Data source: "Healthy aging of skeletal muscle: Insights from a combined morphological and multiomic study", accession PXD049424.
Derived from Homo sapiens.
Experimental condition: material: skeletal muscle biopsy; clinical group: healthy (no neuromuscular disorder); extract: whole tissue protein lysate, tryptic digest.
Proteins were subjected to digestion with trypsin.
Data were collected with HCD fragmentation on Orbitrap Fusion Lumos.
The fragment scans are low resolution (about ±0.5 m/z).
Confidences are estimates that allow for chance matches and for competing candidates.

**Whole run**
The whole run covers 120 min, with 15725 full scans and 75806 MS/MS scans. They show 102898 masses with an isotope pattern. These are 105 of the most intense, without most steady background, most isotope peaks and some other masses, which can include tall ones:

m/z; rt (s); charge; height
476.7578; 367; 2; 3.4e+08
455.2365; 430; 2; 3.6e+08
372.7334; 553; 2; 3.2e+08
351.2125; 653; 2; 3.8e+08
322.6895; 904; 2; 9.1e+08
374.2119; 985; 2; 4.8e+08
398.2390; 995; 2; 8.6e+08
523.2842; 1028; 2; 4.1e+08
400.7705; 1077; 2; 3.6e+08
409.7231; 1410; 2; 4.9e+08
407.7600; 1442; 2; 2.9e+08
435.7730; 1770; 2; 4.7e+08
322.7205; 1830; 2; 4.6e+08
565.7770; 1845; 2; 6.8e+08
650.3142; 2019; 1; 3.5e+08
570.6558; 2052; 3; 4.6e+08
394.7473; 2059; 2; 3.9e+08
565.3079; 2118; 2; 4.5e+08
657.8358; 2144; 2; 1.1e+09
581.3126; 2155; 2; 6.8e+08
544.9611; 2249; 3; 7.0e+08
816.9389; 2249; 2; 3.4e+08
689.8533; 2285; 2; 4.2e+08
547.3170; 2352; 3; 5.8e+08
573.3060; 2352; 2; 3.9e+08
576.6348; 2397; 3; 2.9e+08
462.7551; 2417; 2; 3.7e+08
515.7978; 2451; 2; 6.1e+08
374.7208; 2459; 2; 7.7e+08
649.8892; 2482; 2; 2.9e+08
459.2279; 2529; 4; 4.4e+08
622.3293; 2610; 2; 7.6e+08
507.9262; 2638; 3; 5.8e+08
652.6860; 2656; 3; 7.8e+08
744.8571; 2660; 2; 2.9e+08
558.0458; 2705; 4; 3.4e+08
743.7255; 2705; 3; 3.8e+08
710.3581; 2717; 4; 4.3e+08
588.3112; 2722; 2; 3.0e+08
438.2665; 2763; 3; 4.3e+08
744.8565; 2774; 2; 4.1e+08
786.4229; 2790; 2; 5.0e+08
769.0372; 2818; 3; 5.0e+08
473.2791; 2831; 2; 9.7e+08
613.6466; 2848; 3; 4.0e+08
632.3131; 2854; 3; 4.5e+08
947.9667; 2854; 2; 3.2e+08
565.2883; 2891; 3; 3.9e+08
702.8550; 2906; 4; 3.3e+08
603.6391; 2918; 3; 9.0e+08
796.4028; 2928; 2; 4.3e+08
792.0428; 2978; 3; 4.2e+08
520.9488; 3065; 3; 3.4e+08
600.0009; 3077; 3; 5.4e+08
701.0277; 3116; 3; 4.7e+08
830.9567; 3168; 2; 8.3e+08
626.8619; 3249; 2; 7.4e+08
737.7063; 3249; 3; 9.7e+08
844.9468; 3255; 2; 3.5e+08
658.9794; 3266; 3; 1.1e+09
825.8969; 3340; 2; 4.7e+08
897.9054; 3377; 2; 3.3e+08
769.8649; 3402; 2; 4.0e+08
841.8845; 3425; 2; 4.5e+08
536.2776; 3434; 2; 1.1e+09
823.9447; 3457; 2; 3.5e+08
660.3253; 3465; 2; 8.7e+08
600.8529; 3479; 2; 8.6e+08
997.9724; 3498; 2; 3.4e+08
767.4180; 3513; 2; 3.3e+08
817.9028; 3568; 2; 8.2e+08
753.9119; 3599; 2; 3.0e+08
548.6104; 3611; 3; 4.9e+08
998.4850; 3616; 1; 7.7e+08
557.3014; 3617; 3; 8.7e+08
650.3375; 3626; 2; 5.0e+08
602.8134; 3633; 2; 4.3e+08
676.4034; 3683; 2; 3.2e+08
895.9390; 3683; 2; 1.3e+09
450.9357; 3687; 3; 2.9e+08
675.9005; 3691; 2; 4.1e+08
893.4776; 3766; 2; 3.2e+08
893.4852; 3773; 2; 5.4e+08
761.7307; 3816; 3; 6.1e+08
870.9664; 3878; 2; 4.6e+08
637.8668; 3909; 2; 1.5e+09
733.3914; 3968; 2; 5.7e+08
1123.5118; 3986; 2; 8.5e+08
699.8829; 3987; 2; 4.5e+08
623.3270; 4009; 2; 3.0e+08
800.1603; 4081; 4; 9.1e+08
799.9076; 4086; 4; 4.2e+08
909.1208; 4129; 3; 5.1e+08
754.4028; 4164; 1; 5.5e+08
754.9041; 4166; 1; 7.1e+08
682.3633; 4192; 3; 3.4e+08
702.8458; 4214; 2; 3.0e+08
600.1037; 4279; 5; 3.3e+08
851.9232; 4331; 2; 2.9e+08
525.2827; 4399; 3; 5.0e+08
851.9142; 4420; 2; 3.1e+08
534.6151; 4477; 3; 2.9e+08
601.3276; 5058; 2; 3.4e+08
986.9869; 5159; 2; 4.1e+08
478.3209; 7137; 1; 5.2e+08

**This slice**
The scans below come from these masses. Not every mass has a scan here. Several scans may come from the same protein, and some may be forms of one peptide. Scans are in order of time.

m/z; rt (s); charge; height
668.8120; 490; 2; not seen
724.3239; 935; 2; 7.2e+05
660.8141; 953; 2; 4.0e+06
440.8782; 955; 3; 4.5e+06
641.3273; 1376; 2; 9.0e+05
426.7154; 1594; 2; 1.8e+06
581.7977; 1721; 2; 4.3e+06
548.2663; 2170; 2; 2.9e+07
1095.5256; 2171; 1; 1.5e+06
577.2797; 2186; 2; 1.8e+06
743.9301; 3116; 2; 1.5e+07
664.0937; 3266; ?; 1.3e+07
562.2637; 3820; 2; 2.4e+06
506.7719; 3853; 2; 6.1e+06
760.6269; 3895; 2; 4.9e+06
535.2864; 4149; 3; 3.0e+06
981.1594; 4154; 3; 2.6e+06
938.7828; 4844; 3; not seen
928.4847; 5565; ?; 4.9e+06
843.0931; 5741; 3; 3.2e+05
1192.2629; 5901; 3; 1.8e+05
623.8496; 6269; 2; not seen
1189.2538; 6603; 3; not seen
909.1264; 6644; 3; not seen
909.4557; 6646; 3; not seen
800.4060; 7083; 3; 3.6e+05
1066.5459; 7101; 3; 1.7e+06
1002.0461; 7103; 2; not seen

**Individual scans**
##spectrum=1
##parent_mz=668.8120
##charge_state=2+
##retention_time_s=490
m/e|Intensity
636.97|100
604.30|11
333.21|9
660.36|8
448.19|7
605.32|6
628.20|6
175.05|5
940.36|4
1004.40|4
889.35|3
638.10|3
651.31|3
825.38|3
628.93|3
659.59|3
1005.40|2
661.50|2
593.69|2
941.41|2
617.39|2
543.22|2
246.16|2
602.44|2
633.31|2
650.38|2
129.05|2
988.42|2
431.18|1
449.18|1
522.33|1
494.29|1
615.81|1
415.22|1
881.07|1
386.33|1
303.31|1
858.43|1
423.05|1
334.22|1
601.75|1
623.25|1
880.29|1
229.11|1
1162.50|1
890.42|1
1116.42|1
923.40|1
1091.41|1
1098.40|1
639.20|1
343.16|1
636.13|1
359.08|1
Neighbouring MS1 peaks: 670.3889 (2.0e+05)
Sequence: REEM[Oxidation]VLDDSAR, probability 0.99
Explained peaks: 333.21 = y3, 448.19 = y4, 175.05 = y1, 1004.40 = b8, 889.35 = b7, 1005.40 = b8 13C, 246.16 = y2, 449.18 = y4 13C, 890.42 = b7 13C

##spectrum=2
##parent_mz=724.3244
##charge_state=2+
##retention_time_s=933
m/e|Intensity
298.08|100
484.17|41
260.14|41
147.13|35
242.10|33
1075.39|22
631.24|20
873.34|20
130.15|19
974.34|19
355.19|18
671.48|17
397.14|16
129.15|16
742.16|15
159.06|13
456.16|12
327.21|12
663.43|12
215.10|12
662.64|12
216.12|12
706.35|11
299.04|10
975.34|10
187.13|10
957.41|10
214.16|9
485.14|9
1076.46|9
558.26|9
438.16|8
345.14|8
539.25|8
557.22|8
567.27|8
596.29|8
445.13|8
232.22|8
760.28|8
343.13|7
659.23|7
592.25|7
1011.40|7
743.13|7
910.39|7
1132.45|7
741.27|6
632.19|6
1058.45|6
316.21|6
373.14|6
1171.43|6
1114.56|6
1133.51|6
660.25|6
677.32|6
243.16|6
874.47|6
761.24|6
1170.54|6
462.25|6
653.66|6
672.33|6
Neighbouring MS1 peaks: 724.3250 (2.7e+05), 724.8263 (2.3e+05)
Sequence: TGTLTTNQM[Oxidation]SVC[Trioxidation]K, probability 0.90
Explained peaks: 298.08 = y2, 484.17 = y4, 260.14 = b3, 147.13 = y1, 242.10 = b3-H2O, 1075.39 = y9, 631.24 = y5, 873.34 = y7, 130.15 = y1-NH3, 974.34 = y8, 355.19 = b4-H2O, 397.14 = y3, 129.15 = y1-H2O, 742.16 = y6-NH3, 159.06 = b2, 456.16 = b5-H2O, 975.34 = y8 13C, 957.41 = y8-NH3, 485.14 = y4 13C, 1076.46 = y9 13C, 345.14 = a4, 557.22 = b6-H2O, 232.22 = a3, 743.13 = y6-NH3 13C, 1132.45 = b11-H2O, 741.27 = y6-H2O, 632.19 = y5 13C, 1058.45 = y9-NH3, 373.14 = b4, 1171.43 = y10-NH3, 874.47 = y7 13C, 1170.54 = y10-H2O

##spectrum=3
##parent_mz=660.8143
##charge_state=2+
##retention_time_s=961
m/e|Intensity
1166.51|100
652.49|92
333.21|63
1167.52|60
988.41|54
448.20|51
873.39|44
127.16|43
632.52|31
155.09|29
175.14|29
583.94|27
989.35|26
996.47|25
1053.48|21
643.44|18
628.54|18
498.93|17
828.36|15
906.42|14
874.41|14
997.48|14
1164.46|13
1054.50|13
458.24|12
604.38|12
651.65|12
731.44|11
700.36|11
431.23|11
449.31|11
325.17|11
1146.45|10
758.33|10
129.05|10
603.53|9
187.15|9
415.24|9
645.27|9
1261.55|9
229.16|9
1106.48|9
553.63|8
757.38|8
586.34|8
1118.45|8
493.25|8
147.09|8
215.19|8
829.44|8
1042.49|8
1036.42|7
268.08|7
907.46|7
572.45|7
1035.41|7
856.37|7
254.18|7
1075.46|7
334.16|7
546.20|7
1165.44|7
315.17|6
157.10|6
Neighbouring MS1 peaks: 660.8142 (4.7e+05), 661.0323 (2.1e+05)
Relative to scan 1, this peptide measures about 16.00 Da lighter. Shared peaks include scan 1's y1, y3 and y4. Moved by the same mass: scan 1's b7 to 873.39, b8 to 988.41.
Sequence: REEMVLDDSAR, probability 0.99
Explained peaks: 333.21 = y3, 988.41 = b8, 448.20 = y4, 873.39 = b7, 175.14 = y1, 989.35 = b8 13C, 906.42 = y8, 874.41 = b7 13C, 1164.46 = y10, 651.65 = precursor-H2O++, 431.23 = y4-NH3, 449.31 = y4 13C, 1146.45 = b10, 758.33 = b6, 129.05 = a1, 415.24 = b3, 645.27 = b5, 229.16 = y2-NH3, 757.38 = y7-H2O, 1118.45 = a10, 268.08 = b2-H2O, 907.46 = y8 13C, 1035.41 = y9, 856.37 = b7-NH3, 1075.46 = b9, 1165.44 = y10 13C, 315.17 = y3-H2O, 157.10 = y1-H2O

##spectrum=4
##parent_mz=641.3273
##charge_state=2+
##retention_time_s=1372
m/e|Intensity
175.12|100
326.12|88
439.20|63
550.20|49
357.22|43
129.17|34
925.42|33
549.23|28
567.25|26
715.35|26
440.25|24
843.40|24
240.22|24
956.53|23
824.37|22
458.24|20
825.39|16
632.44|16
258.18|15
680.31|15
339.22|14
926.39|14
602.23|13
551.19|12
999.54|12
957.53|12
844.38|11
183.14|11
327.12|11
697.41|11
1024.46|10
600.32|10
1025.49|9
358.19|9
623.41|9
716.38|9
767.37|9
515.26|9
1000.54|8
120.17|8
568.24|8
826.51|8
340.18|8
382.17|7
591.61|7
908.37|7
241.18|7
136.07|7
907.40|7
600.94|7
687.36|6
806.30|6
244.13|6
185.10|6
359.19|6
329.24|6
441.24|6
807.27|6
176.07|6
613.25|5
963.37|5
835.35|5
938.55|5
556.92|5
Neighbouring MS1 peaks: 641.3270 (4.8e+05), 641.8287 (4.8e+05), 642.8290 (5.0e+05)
Sequence: KEVTGSIQLC[Trioxidation]R, probability 0.90
Explained peaks: 175.12 = y1, 326.12 = y2, 439.20 = y3, 550.20 = y4-NH3, 357.22 = b3, 925.42 = y8, 549.23 = y4-H2O, 567.25 = y4, 715.35 = b7, 843.40 = b8, 240.22 = b2-H2O, 956.53 = b9, 824.37 = y7, 458.24 = b4, 632.44 = precursor-H2O++, 258.18 = b2, 680.31 = y5, 339.22 = b3-H2O, 926.39 = y8 13C, 602.23 = b6, 551.19 = y4-NH3 13C, 957.53 = b9 13C, 844.38 = b8 13C, 697.41 = b7-H2O, 1024.46 = y9, 358.19 = b3 13C, 716.38 = b7 13C, 767.37 = y6, 515.26 = b5, 568.24 = y4 13C, 908.37 = y8-NH3, 907.40 = y8-H2O, 687.36 = a7, 806.30 = y7-H2O, 329.24 = a3, 938.55 = b9-H2O

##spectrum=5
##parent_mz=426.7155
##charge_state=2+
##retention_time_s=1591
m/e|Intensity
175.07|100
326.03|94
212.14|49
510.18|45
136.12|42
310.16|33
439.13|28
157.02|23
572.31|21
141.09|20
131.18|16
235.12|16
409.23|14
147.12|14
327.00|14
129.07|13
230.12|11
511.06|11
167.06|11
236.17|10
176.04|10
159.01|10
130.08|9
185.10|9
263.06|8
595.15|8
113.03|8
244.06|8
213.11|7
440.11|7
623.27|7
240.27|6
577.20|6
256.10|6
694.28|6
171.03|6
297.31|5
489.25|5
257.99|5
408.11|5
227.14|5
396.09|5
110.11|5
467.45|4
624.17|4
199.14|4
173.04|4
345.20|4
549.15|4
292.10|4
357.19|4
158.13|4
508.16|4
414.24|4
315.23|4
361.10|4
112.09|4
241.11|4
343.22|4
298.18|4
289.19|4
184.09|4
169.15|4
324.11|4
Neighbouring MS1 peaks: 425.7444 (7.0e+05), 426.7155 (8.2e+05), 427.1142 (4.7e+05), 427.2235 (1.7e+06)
Sequence: GTAIAIC[Trioxidation]R, probability 0.90
Explained peaks: 175.07 = y1, 326.03 = y2, 212.14 = b3-H2O, 510.18 = y4, 439.13 = y3, 157.02 = y1-H2O, 141.09 = b2-H2O, 230.12 = b3, 511.06 = y4 13C, 159.01 = b2, 440.11 = y3 13C, 623.27 = y5, 694.28 = y6, 396.09 = b5-H2O, 414.24 = b5, 343.22 = b4

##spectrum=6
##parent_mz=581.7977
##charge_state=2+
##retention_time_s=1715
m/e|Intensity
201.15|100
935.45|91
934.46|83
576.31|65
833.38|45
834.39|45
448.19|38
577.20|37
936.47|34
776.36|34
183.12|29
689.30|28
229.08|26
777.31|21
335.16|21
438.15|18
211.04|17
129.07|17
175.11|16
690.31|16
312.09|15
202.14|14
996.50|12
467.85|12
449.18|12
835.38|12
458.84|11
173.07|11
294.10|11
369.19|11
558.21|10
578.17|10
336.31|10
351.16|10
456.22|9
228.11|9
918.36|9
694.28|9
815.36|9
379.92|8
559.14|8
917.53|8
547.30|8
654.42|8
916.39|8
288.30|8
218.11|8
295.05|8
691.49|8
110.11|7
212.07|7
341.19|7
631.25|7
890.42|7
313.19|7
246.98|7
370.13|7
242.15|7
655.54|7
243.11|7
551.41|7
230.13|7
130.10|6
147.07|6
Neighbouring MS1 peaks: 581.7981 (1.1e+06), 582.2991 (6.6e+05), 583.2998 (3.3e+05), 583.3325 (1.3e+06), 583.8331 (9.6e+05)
Sequence: EVTGSIQLC[Carbamidomethyl]R, probability 0.99
Explained peaks: 201.15 = a2, 934.46 = y8, 576.31 = y4, 833.38 = y7, 448.19 = y3, 776.36 = y6, 689.30 = y5, 229.08 = b2, 777.31 = y6 13C, 335.16 = y2, 211.04 = b2-H2O, 175.11 = y1, 690.31 = y5 13C, 312.09 = b3-H2O, 467.85 = y8++, 449.18 = y3 13C, 458.84 = y8-H2O++, 369.19 = b4-H2O, 558.21 = y4-H2O, 456.22 = b5-H2O, 815.36 = y7-H2O, 916.39 = y8-H2O

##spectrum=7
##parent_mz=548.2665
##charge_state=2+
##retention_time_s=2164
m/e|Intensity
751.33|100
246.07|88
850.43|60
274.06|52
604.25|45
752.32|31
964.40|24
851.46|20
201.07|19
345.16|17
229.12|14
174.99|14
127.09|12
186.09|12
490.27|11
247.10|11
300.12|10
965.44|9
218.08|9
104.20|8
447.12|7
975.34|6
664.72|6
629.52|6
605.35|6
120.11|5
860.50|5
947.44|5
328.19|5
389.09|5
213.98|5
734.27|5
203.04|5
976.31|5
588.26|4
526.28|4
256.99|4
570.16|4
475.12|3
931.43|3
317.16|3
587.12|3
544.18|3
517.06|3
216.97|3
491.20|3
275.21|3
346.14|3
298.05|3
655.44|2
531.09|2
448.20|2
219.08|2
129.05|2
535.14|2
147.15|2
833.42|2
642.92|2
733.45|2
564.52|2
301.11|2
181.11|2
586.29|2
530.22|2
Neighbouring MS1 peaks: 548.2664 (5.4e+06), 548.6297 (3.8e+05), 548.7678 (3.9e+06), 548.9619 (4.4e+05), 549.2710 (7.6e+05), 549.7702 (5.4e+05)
Sequence: MNVFNTDVR, probability 0.99
Explained peaks: 751.33 = y6, 246.07 = b2, 850.43 = y7, 274.06 = y2, 604.25 = y5, 752.32 = y6 13C, 964.40 = y8, 851.46 = y7 13C, 345.16 = b3, 229.12 = b2-NH3, 174.99 = y1, 490.27 = y4, 965.44 = y8 13C, 218.08 = a2, 605.35 = y5 13C, 120.11 = immonium F, 947.44 = y8-NH3, 328.19 = b3-NH3, 389.09 = y3, 734.27 = y6-NH3, 588.26 = b5-H2O, 475.12 = b4-NH3, 317.16 = a3, 491.20 = y4 13C, 833.42 = y7-NH3, 586.29 = y5-H2O

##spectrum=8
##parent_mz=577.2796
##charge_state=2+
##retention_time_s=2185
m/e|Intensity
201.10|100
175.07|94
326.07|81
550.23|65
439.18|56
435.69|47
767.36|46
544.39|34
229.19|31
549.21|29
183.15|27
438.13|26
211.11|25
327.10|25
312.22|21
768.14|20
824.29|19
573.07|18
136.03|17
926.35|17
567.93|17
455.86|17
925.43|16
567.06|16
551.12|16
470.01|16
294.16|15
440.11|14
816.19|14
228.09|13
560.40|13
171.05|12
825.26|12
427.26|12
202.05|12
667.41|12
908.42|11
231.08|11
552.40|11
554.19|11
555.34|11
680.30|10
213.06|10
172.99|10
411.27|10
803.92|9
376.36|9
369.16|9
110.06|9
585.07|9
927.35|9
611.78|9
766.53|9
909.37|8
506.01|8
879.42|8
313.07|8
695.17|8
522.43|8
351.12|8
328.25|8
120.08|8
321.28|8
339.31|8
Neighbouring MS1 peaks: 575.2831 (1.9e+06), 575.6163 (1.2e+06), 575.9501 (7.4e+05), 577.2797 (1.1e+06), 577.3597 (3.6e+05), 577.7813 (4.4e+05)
Relative to scan 6, the neutral mass is about 9.04 Da lighter. The peaks in common include scan 6's b2 and y1. Shifted by that mass: that scan's y2 to 326.07, y3 to 439.18, y5 to 680.30, y6 to 767.36, y7 to 824.29.
Sequence: EVTGSIQLC[Trioxidation]R, probability 0.90
Explained peaks: 201.10 = a2, 175.07 = y1, 326.07 = y2, 550.23 = y4-NH3, 439.18 = y3, 767.36 = y6, 229.19 = b2, 549.21 = y4-H2O, 211.11 = b2-H2O, 312.22 = b3-H2O, 824.29 = y7, 925.43 = y8, 551.12 = y4-NH3 13C, 440.11 = y3 13C, 825.26 = y7 13C, 908.42 = y8-NH3, 680.30 = y5, 369.16 = b4-H2O, 909.37 = y8-NH3 13C

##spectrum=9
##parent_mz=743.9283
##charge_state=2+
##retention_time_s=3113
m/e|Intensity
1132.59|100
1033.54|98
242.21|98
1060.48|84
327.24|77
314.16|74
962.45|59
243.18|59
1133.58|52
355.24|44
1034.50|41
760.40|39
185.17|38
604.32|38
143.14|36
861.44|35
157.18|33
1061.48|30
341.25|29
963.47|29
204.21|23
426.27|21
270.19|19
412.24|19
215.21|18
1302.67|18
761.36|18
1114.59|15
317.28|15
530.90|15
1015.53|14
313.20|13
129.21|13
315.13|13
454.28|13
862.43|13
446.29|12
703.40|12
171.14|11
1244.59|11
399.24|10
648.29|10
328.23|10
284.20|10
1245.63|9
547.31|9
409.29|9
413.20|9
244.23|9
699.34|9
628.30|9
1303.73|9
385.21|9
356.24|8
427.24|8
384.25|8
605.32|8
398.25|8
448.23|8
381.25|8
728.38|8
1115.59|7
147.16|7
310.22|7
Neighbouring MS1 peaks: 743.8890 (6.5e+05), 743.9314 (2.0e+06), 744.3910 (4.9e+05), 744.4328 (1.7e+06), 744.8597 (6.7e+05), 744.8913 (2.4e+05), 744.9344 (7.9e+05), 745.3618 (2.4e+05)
Sequence: ALGIVATTGVGTEIGK, probability 0.99
Explained peaks: 1132.59 = y12, 1033.54 = y11, 242.21 = b3, 327.24 = a4, 962.45 = y10, 1133.58 = y12 13C, 355.24 = b4, 1034.50 = y11 13C, 760.40 = y8, 185.17 = b2, 604.32 = y6, 861.44 = y9, 157.18 = a2, 963.47 = y10 13C, 204.21 = y2, 426.27 = a5, 1302.67 = y14, 761.36 = y8 13C, 1114.59 = y12-H2O, 317.28 = y3, 1015.53 = y11-H2O, 454.28 = b5, 862.43 = y9 13C, 446.29 = y4, 703.40 = y7, 547.31 = y5, 699.34 = y15-H2O++ or a8, 1303.73 = y14 13C, 356.24 = b4 13C, 605.32 = y6 13C, 147.16 = y1

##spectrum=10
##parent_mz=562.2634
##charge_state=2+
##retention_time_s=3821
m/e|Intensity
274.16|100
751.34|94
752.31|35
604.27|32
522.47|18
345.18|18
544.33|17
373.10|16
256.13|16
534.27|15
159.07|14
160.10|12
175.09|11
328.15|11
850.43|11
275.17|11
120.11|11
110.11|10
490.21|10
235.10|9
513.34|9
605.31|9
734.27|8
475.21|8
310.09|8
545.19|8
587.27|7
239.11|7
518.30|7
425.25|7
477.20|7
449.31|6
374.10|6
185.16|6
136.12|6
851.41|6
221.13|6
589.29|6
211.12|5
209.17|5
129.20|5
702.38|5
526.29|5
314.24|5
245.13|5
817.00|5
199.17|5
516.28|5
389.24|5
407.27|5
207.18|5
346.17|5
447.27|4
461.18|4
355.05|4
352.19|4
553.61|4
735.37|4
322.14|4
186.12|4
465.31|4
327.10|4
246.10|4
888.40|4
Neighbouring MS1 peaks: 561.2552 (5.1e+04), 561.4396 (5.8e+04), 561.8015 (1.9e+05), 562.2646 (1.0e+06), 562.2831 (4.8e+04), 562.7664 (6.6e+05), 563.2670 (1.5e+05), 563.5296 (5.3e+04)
Against scan 7, this peptide measures about 27.99 Da heavier. Recurring here: that scan's y1, y2, y3, y4, y5, y6 and y7. Shifted by that mass: scan 7's b3 to 373.10.
Sequence: [Formyl]-MNVFNTDVR, probability 0.90
Explained peaks: 274.16 = y2, 751.34 = y6, 752.31 = y6 13C, 604.27 = y5, 345.18 = a3, 373.10 = b3, 256.13 = y2-H2O or b2-H2O, 175.09 = y1, 850.43 = y7, 120.11 = immonium F, 490.21 = y4, 605.31 = y5 13C, 734.27 = y6-NH3, 587.27 = y5-NH3, 851.41 = y7 13C, 389.24 = y3, 355.05 = b3-H2O

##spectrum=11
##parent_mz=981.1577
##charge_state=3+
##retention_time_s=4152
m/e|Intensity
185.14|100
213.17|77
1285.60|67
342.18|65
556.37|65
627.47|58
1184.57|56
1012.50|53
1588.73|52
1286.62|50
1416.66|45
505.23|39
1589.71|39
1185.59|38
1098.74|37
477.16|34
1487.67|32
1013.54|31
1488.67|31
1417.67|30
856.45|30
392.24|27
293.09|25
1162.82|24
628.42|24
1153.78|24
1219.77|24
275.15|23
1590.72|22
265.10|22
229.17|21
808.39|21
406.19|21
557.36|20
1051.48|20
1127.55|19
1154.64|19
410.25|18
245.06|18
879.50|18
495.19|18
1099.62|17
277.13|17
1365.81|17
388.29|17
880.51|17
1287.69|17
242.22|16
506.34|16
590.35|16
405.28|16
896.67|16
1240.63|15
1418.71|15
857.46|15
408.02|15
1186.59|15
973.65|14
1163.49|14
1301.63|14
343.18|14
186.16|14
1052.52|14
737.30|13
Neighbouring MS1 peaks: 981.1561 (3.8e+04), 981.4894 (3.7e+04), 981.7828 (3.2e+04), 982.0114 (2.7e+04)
Sequence: IVEYLQSYDEITAMTGDGVNDAPALKK, probability 0.99
Explained peaks: 185.14 = a2, 213.17 = b2, 1285.60 = y13, 342.18 = b3, 556.37 = y5, 627.47 = y6, 1184.57 = y12, 1012.50 = y10, 1588.73 = y16, 1286.62 = y13 13C, 1416.66 = y14, 505.23 = b4, 1589.71 = y16 13C, 1185.59 = y12 13C, 1098.74 = y21++, 1487.67 = y15, 1013.54 = y10 13C, 1488.67 = y15 13C, 1417.67 = y14 13C, 856.45 = y8, 1162.82 = y22++, 628.42 = y6 13C, 275.15 = y2, 557.36 = y5 13C, 1127.55 = y11, 879.50 = b15++, 388.29 = y3, 506.34 = b4 13C, 590.35 = a5, 1240.63 = b10, 857.46 = y8 13C, 973.65 = y19++

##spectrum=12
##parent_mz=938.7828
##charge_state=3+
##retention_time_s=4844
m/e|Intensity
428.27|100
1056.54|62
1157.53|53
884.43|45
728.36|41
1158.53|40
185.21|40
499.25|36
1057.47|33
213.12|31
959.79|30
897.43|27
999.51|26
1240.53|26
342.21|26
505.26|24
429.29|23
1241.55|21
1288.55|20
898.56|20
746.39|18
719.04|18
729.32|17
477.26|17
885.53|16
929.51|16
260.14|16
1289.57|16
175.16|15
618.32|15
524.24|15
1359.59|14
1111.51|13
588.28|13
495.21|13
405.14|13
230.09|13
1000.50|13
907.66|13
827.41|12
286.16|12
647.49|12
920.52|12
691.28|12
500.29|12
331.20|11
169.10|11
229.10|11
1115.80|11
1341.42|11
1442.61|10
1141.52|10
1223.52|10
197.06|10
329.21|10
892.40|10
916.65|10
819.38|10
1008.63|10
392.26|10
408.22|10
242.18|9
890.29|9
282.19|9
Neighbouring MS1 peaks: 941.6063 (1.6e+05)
Sequence: IVEYLQSYDEITAMTGDGVNDAPALK isolated at M+1, probability 0.55; or IVEYLQ[Deamidated]SYDEITAMTGDGVNDAPALK, probability 0.10
Explained peaks, taking the likeliest candidate: 428.27 = y4, 1056.54 = y11, 1157.53 = y12, 884.43 = y9, 728.36 = y7, 1158.53 = y12 13C, 185.21 = a2, 499.25 = y5, 1057.47 = y11 13C, 213.12 = b2, 999.51 = y10, 1240.53 = b10, 342.21 = b3, 505.26 = b4, 429.29 = y4 13C, 1241.55 = b10 13C, 1288.55 = y13, 746.39 = b6, 477.26 = a4, 885.53 = y9 13C, 260.14 = y2, 1289.57 = y13 13C, 618.32 = b5, 1359.59 = y14, 1111.51 = b9, 1000.50 = y10 13C, 827.41 = y8, 500.29 = y5 13C, 331.20 = y3, 1223.52 = b10-NH3, 242.18 = y2-H2O

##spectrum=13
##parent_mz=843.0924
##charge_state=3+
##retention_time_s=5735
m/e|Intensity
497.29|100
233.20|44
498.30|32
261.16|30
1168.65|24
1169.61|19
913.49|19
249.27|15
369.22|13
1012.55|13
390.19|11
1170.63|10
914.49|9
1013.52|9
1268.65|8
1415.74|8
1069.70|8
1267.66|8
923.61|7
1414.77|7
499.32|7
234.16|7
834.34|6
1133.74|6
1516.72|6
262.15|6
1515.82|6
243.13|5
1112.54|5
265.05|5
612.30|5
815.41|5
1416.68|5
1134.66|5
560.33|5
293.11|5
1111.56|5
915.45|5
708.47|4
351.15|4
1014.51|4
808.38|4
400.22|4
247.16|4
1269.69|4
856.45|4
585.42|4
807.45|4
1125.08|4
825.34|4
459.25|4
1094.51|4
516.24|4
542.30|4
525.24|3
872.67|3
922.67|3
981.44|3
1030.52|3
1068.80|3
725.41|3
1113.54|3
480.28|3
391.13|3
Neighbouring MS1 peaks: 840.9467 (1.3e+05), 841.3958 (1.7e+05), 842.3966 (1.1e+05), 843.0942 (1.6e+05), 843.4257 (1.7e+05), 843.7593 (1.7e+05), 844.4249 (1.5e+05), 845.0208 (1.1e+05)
Sequence: unknown

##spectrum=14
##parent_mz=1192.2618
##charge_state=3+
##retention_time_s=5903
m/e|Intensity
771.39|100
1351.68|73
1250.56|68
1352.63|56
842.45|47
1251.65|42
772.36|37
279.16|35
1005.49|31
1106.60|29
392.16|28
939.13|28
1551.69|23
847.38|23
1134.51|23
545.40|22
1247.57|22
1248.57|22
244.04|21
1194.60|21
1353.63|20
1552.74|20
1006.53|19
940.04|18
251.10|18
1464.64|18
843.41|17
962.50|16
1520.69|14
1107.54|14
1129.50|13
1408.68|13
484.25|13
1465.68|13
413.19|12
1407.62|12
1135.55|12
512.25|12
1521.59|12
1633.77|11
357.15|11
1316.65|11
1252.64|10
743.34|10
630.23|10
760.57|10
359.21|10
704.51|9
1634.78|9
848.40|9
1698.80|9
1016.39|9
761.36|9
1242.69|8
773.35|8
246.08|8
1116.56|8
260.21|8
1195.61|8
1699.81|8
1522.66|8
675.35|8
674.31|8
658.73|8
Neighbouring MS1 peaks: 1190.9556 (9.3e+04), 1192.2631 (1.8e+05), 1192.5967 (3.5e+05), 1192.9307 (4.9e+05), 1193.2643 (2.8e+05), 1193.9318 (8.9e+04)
Sequence: MFIIDKVDGDIC[Carbamidomethyl]LLNEFSITGSTYAPEGEVLK, probability 0.99
Explained peaks: 771.39 = y7, 1351.68 = y13, 1250.56 = y12, 1352.63 = y13 13C, 842.45 = y8, 1251.65 = y12 13C, 772.36 = y7 13C, 279.16 = b2, 1005.49 = y9, 1106.60 = y10, 392.16 = b3, 939.13 = b16++, 1551.69 = y15, 847.38 = b7, 1134.51 = b10, 545.40 = y5, 1247.57 = b11, 1248.57 = b11 13C, 1552.74 = y15 13C, 1006.53 = y9 13C, 251.10 = a2, 1464.64 = y14, 843.41 = y8 13C, 962.50 = b8, 1520.69 = b13, 1107.54 = y10 13C, 1408.68 = b12 13C, 1465.68 = y14 13C, 1407.62 = b12, 1135.55 = b10 13C, 1521.59 = b13 13C, 1633.77 = b14, 359.21 = y3, 704.51 = b12++, 1634.78 = b14 13C, 848.40 = b7 13C, 1698.80 = y16, 1116.56 = b10-H2O, 260.21 = y2, 1699.81 = y16 13C, 674.31 = y6

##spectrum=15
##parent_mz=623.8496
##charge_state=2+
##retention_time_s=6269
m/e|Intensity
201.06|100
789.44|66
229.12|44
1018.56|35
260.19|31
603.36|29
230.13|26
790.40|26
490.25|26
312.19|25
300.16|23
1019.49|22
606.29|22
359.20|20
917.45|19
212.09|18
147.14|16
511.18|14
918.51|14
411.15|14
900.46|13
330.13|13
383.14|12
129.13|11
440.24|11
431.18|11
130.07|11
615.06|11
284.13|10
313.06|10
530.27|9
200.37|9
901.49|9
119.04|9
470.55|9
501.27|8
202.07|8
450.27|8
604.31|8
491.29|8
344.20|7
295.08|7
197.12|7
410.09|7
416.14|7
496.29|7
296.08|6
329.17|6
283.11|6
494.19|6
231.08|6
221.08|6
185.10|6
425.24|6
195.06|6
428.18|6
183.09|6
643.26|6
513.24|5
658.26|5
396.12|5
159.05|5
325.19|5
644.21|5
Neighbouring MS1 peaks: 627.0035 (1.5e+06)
Sequence: DLTQWLMVLK, probability 0.99
Explained peaks: 201.06 = a2, 789.44 = y6, 229.12 = b2, 1018.56 = y8, 260.19 = y2, 603.36 = y5, 790.40 = y6 13C, 490.25 = y4, 312.19 = b3-H2O, 1019.49 = y8 13C, 359.20 = y3, 917.45 = y7, 212.09 = b2-NH3, 147.14 = y1, 918.51 = y7 13C, 900.46 = y7-NH3, 330.13 = b3, 129.13 = y1-H2O, 440.24 = b4-H2O, 615.06 = precursor-H2O++, 901.49 = y7-NH3 13C, 604.31 = y5 13C, 491.29 = y4 13C, 159.05 = immonium W

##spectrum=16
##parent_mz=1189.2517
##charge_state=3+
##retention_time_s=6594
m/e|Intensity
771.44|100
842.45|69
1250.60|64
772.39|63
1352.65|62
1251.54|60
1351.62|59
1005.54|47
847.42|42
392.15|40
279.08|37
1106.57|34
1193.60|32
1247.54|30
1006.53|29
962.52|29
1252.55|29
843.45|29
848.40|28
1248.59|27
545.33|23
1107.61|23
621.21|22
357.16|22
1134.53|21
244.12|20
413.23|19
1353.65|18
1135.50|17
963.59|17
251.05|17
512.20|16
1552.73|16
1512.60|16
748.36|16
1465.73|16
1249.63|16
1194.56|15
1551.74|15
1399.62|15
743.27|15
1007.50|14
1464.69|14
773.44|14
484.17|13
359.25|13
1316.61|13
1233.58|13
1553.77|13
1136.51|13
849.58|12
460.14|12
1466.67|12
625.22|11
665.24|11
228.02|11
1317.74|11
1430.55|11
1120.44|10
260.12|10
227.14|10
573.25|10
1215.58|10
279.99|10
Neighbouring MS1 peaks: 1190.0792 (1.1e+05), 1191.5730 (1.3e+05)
Relative to scan 14, the neutral mass is about 9.03 Da lighter. The peaks in common include scan 14's y7, y8, y9, y10, y12, y13, y14 and y15.
Sequence: MFIIDKVDGDIC[Trioxidation]LLNEFSITGSTYAPEGEVLK, probability 0.80
Explained peaks: 771.44 = y7, 842.45 = y8, 1250.60 = y12, 772.39 = y7 13C, 1352.65 = y13 13C, 1251.54 = y12 13C, 1351.62 = y13, 1005.54 = y9, 847.42 = b7, 392.15 = b3, 279.08 = b2, 1106.57 = y10, 1193.60 = y11, 1247.54 = b11, 1006.53 = y9 13C, 962.52 = b8, 843.45 = y8 13C, 848.40 = b7 13C, 1248.59 = b11 13C, 545.33 = y5, 1107.61 = y10 13C, 1134.53 = b10, 1135.50 = b10 13C, 963.59 = b8 13C, 251.05 = a2, 1552.73 = y15 13C, 748.36 = b6, 1194.56 = y11 13C, 1551.74 = y15, 1464.69 = y14, 359.25 = y3, 1233.58 = y12-NH3, 260.12 = y2

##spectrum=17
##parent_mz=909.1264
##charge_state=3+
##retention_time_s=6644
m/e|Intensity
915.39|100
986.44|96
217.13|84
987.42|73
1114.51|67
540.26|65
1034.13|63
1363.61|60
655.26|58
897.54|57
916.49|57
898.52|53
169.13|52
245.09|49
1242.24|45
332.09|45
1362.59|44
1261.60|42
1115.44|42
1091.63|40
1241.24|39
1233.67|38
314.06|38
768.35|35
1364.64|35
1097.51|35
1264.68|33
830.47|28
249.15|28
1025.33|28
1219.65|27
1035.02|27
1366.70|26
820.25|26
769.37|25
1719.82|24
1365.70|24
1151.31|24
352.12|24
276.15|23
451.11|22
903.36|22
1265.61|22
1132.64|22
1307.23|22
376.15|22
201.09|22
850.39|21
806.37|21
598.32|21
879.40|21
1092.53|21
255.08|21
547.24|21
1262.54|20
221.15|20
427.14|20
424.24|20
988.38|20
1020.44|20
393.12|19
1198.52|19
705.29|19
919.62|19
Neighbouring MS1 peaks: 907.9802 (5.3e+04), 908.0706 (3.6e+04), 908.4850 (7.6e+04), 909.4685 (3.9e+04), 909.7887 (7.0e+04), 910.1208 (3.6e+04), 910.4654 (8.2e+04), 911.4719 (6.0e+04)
Sequence: IMSLVDPNHSGLVTFQAFIDFMSR, probability 0.90
Explained peaks: 915.39 = y7, 986.44 = y8, 217.13 = a2, 987.42 = y8 13C, 1114.51 = y9, 540.26 = y4, 1034.13 = y18++, 1363.61 = b13, 655.26 = y5, 916.49 = y7 13C, 245.09 = b2, 332.09 = b3, 1362.59 = y11, 1261.60 = y10, 1115.44 = y9 13C, 1091.63 = y19++, 1241.24 = y22++, 768.35 = y6, 1364.64 = b13 13C, 1097.51 = y9-NH3, 1264.68 = b12, 903.36 = precursor-H2O+++, 1265.61 = b12 13C, 376.15 = y3-NH3, 806.37 = b15++, 1262.54 = y10 13C, 427.14 = b4-H2O, 393.12 = y3, 919.62 = y16-H2O++

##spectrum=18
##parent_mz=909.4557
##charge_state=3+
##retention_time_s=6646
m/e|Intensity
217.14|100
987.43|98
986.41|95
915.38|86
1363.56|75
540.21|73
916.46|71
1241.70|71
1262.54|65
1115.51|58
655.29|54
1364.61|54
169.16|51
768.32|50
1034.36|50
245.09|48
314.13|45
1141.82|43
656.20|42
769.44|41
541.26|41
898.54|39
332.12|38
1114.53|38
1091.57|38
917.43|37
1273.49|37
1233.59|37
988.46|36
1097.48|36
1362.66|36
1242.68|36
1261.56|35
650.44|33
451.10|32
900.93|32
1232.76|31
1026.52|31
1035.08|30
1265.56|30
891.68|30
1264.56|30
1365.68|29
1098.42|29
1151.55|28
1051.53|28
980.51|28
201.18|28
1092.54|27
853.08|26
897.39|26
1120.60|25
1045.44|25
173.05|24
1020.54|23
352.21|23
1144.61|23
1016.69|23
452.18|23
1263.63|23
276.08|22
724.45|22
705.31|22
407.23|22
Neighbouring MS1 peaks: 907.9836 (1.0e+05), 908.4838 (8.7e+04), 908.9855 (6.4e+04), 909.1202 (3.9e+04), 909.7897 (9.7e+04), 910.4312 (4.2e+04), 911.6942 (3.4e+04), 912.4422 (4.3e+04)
Sequence: IMSLVDPNHSGLVTFQAFIDFMSR isolated at M+1, probability 0.90
Explained peaks: 217.14 = a2, 986.41 = y8, 915.38 = y7, 1363.56 = b13, 540.21 = y4, 655.29 = y5, 1364.61 = b13 13C, 768.32 = y6, 1034.36 = y18++, 245.09 = b2, 314.13 = b3-H2O, 332.12 = b3, 1114.53 = y9, 1091.57 = y19++, 1362.66 = y11, 1261.56 = y10, 1232.76 = b22++, 1264.56 = b12, 1151.55 = b11

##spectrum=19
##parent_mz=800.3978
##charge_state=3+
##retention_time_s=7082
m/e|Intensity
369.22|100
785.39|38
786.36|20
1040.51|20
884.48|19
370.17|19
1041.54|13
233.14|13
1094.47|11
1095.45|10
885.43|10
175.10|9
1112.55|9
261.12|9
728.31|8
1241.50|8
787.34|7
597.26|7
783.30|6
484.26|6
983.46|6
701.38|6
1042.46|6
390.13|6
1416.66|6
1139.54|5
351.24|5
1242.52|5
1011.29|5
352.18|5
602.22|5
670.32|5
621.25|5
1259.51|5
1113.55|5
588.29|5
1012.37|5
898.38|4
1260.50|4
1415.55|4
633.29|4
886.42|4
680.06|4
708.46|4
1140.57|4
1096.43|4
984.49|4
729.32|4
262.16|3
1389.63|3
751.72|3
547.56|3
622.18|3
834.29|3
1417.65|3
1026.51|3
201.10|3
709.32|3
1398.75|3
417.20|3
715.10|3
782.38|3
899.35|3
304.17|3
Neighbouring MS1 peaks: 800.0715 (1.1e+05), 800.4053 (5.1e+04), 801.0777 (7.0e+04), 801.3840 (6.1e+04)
Sequence: FLEYETDLTFVGVVGMLDPPR isolated at M+1, probability 0.55
Explained peaks: 369.22 = y3, 785.39 = y7, 786.36 = y7 13C, 1040.51 = y10, 884.48 = y8, 370.17 = y3 13C, 1041.54 = y10 13C, 233.14 = a2, 1094.47 = b9-H2O, 885.43 = y8 13C, 175.10 = y1, 1112.55 = b9 or b20++, 261.12 = b2, 728.31 = y6, 1241.50 = b10-H2O, 597.26 = y5, 783.30 = b6, 484.26 = y4, 983.46 = y9, 390.13 = b3, 1139.54 = y11, 351.24 = y3-H2O, 1242.52 = b10-H2O 13C, 1011.29 = b8, 621.25 = b10-H2O++, 1259.51 = b10, 898.38 = b7, 1260.50 = b10 13C, 1415.55 = b12, 708.46 = b12++, 1140.57 = y11 13C, 984.49 = y9 13C, 729.32 = y6 13C, 899.35 = b7 13C

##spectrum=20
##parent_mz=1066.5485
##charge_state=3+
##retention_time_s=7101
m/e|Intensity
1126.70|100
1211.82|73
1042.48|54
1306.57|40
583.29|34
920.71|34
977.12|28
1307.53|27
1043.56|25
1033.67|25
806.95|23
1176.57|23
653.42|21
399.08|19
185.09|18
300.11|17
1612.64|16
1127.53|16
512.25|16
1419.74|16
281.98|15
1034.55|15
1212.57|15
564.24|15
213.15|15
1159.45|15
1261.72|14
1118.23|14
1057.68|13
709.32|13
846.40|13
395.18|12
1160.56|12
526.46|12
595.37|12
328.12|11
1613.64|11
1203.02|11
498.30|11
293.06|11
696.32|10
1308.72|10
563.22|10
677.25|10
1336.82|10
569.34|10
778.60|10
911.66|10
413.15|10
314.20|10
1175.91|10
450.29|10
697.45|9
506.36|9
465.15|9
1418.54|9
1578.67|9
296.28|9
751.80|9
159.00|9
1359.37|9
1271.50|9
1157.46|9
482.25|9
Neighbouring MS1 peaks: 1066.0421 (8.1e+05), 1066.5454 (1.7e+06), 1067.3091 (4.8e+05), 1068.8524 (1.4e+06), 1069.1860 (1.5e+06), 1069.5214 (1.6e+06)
Sequence: VISLIC[Trioxidation]VAVWLINIGHFNDPVHGGSWFR, probability 0.90
Explained peaks: 1126.70 = y19++, 1211.82 = y21++, 1042.48 = y9, 920.71 = y16++, 977.12 = y17++, 1043.56 = y9 13C, 1033.67 = y18++ or y27+++, 806.95 = y14++, 185.09 = a2, 300.11 = b3, 1612.64 = y14, 213.15 = b2, 709.32 = y6, 846.40 = y7, 395.18 = b4-H2O, 526.46 = b5, 595.37 = y4, 1613.64 = y14 13C, 498.30 = a5, 677.25 = b6, 1336.82 = y23++ or b25-H2O++, 778.60 = y13++ or y20-H2O+++, 413.15 = b4, 1175.91 = y20++, 1418.54 = y12, 159.00 = immonium W, 1271.50 = y11, 1157.46 = y10

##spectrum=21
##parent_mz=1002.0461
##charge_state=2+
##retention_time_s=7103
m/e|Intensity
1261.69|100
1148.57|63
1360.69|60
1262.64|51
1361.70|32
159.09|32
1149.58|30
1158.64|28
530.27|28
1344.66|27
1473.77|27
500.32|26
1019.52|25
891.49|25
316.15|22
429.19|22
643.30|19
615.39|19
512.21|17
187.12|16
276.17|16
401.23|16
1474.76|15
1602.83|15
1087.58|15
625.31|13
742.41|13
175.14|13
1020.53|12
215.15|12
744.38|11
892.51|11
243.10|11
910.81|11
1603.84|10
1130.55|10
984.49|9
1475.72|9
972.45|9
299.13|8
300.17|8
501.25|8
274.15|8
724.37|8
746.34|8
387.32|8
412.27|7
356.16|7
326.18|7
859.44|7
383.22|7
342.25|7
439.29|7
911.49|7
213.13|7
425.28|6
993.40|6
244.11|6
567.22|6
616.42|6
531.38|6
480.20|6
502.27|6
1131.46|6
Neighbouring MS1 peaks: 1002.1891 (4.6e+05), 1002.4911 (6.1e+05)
Sequence: TLWELVIEQFEDLLVR, probability 0.99
Explained peaks: 1261.69 = y10, 1148.57 = y9, 1360.69 = y11, 1262.64 = y10 13C, 1361.70 = y11 13C, 159.09 = immonium W, 1149.58 = y9 13C, 530.27 = b4, 1473.77 = y12, 500.32 = y4, 1019.52 = y8, 891.49 = y7, 643.30 = b5, 615.39 = y5, 512.21 = b4-H2O, 187.12 = a2, 401.23 = b3, 1474.76 = y12 13C, 1602.83 = y13, 625.31 = b5-H2O, 742.41 = b6, 175.14 = y1, 1020.53 = y8 13C, 215.15 = b2, 744.38 = y6, 892.51 = y7 13C, 1603.84 = y13 13C, 1130.55 = y9-H2O, 984.49 = b8, 501.25 = y4 13C, 274.15 = y2, 724.37 = b6-H2O, 387.32 = y3, 383.22 = b3-H2O, 616.42 = y5 13C, 531.38 = b4 13C

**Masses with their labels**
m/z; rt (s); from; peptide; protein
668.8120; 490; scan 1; REEM[Oxidation]VLDDSAR; ATP2A1
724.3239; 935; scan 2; TGTLTTNQM[Oxidation]SVC[Trioxidation]K; ATP2A1
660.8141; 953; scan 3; REEMVLDDSAR; ATP2A1
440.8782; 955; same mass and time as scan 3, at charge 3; REEMVLDDSAR; ATP2A1
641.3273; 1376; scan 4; KEVTGSIQLC[Trioxidation]R; ATP2A1
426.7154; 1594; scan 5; GTAIAIC[Trioxidation]R; ATP2A1
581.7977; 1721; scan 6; EVTGSIQLC[Carbamidomethyl]R; ATP2A1
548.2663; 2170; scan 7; MNVFNTDVR; ATP2A1
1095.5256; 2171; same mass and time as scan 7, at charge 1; MNVFNTDVR; ATP2A1
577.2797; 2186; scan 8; EVTGSIQLC[Trioxidation]R; ATP2A1
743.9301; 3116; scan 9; ALGIVATTGVGTEIGK; ATP2A1
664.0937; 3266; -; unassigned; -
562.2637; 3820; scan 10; [Formyl]-MNVFNTDVR; ATP2A1
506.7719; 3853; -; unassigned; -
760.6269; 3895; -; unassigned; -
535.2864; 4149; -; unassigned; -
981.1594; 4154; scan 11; IVEYLQSYDEITAMTGDGVNDAPALKK; ATP2A1
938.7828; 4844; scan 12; IVEYLQSYDEITAMTGDGVNDAPALK isolated at M+1 (uncertain); ATP2A1, if the peptide is right
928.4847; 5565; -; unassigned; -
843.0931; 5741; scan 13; unassigned; -
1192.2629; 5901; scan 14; MFIIDKVDGDIC[Carbamidomethyl]LLNEFSITGSTYAPEGEVLK; ATP2A1
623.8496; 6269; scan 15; DLTQWLMVLK; ATP2A1
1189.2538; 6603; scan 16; MFIIDKVDGDIC[Trioxidation]LLNEFSITGSTYAPEGEVLK (uncertain); ATP2A1, if the peptide is right
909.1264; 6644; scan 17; IMSLVDPNHSGLVTFQAFIDFMSR; ACTN4
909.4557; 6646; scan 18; IMSLVDPNHSGLVTFQAFIDFMSR isolated at M+1; ACTN4
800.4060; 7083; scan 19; FLEYETDLTFVGVVGMLDPPR isolated at M+1 (uncertain); ATP2A1, if the peptide is right
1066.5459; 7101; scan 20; VISLIC[Trioxidation]VAVWLINIGHFNDPVHGGSWFR; ATP2A1
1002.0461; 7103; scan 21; TLWELVIEQFEDLLVR; ATP2A1

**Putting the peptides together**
- Scans 1, 2, 3, 4, 5, 6, 7, 8, 9, 10, 11, 14, 15, 20 and 21: 12 peptides of Sarcoplasmic/endoplasmic reticulum calcium ATPase 1 (ATP2A1, O14983). These scans cover residues 48-63, 219-234, 263-290, 353-397, 452-460, 573-583, 605-615, 630-637, 687-713 and 963-972 of its 1001 residues. Scans 12, 16 and 19 may belong here too.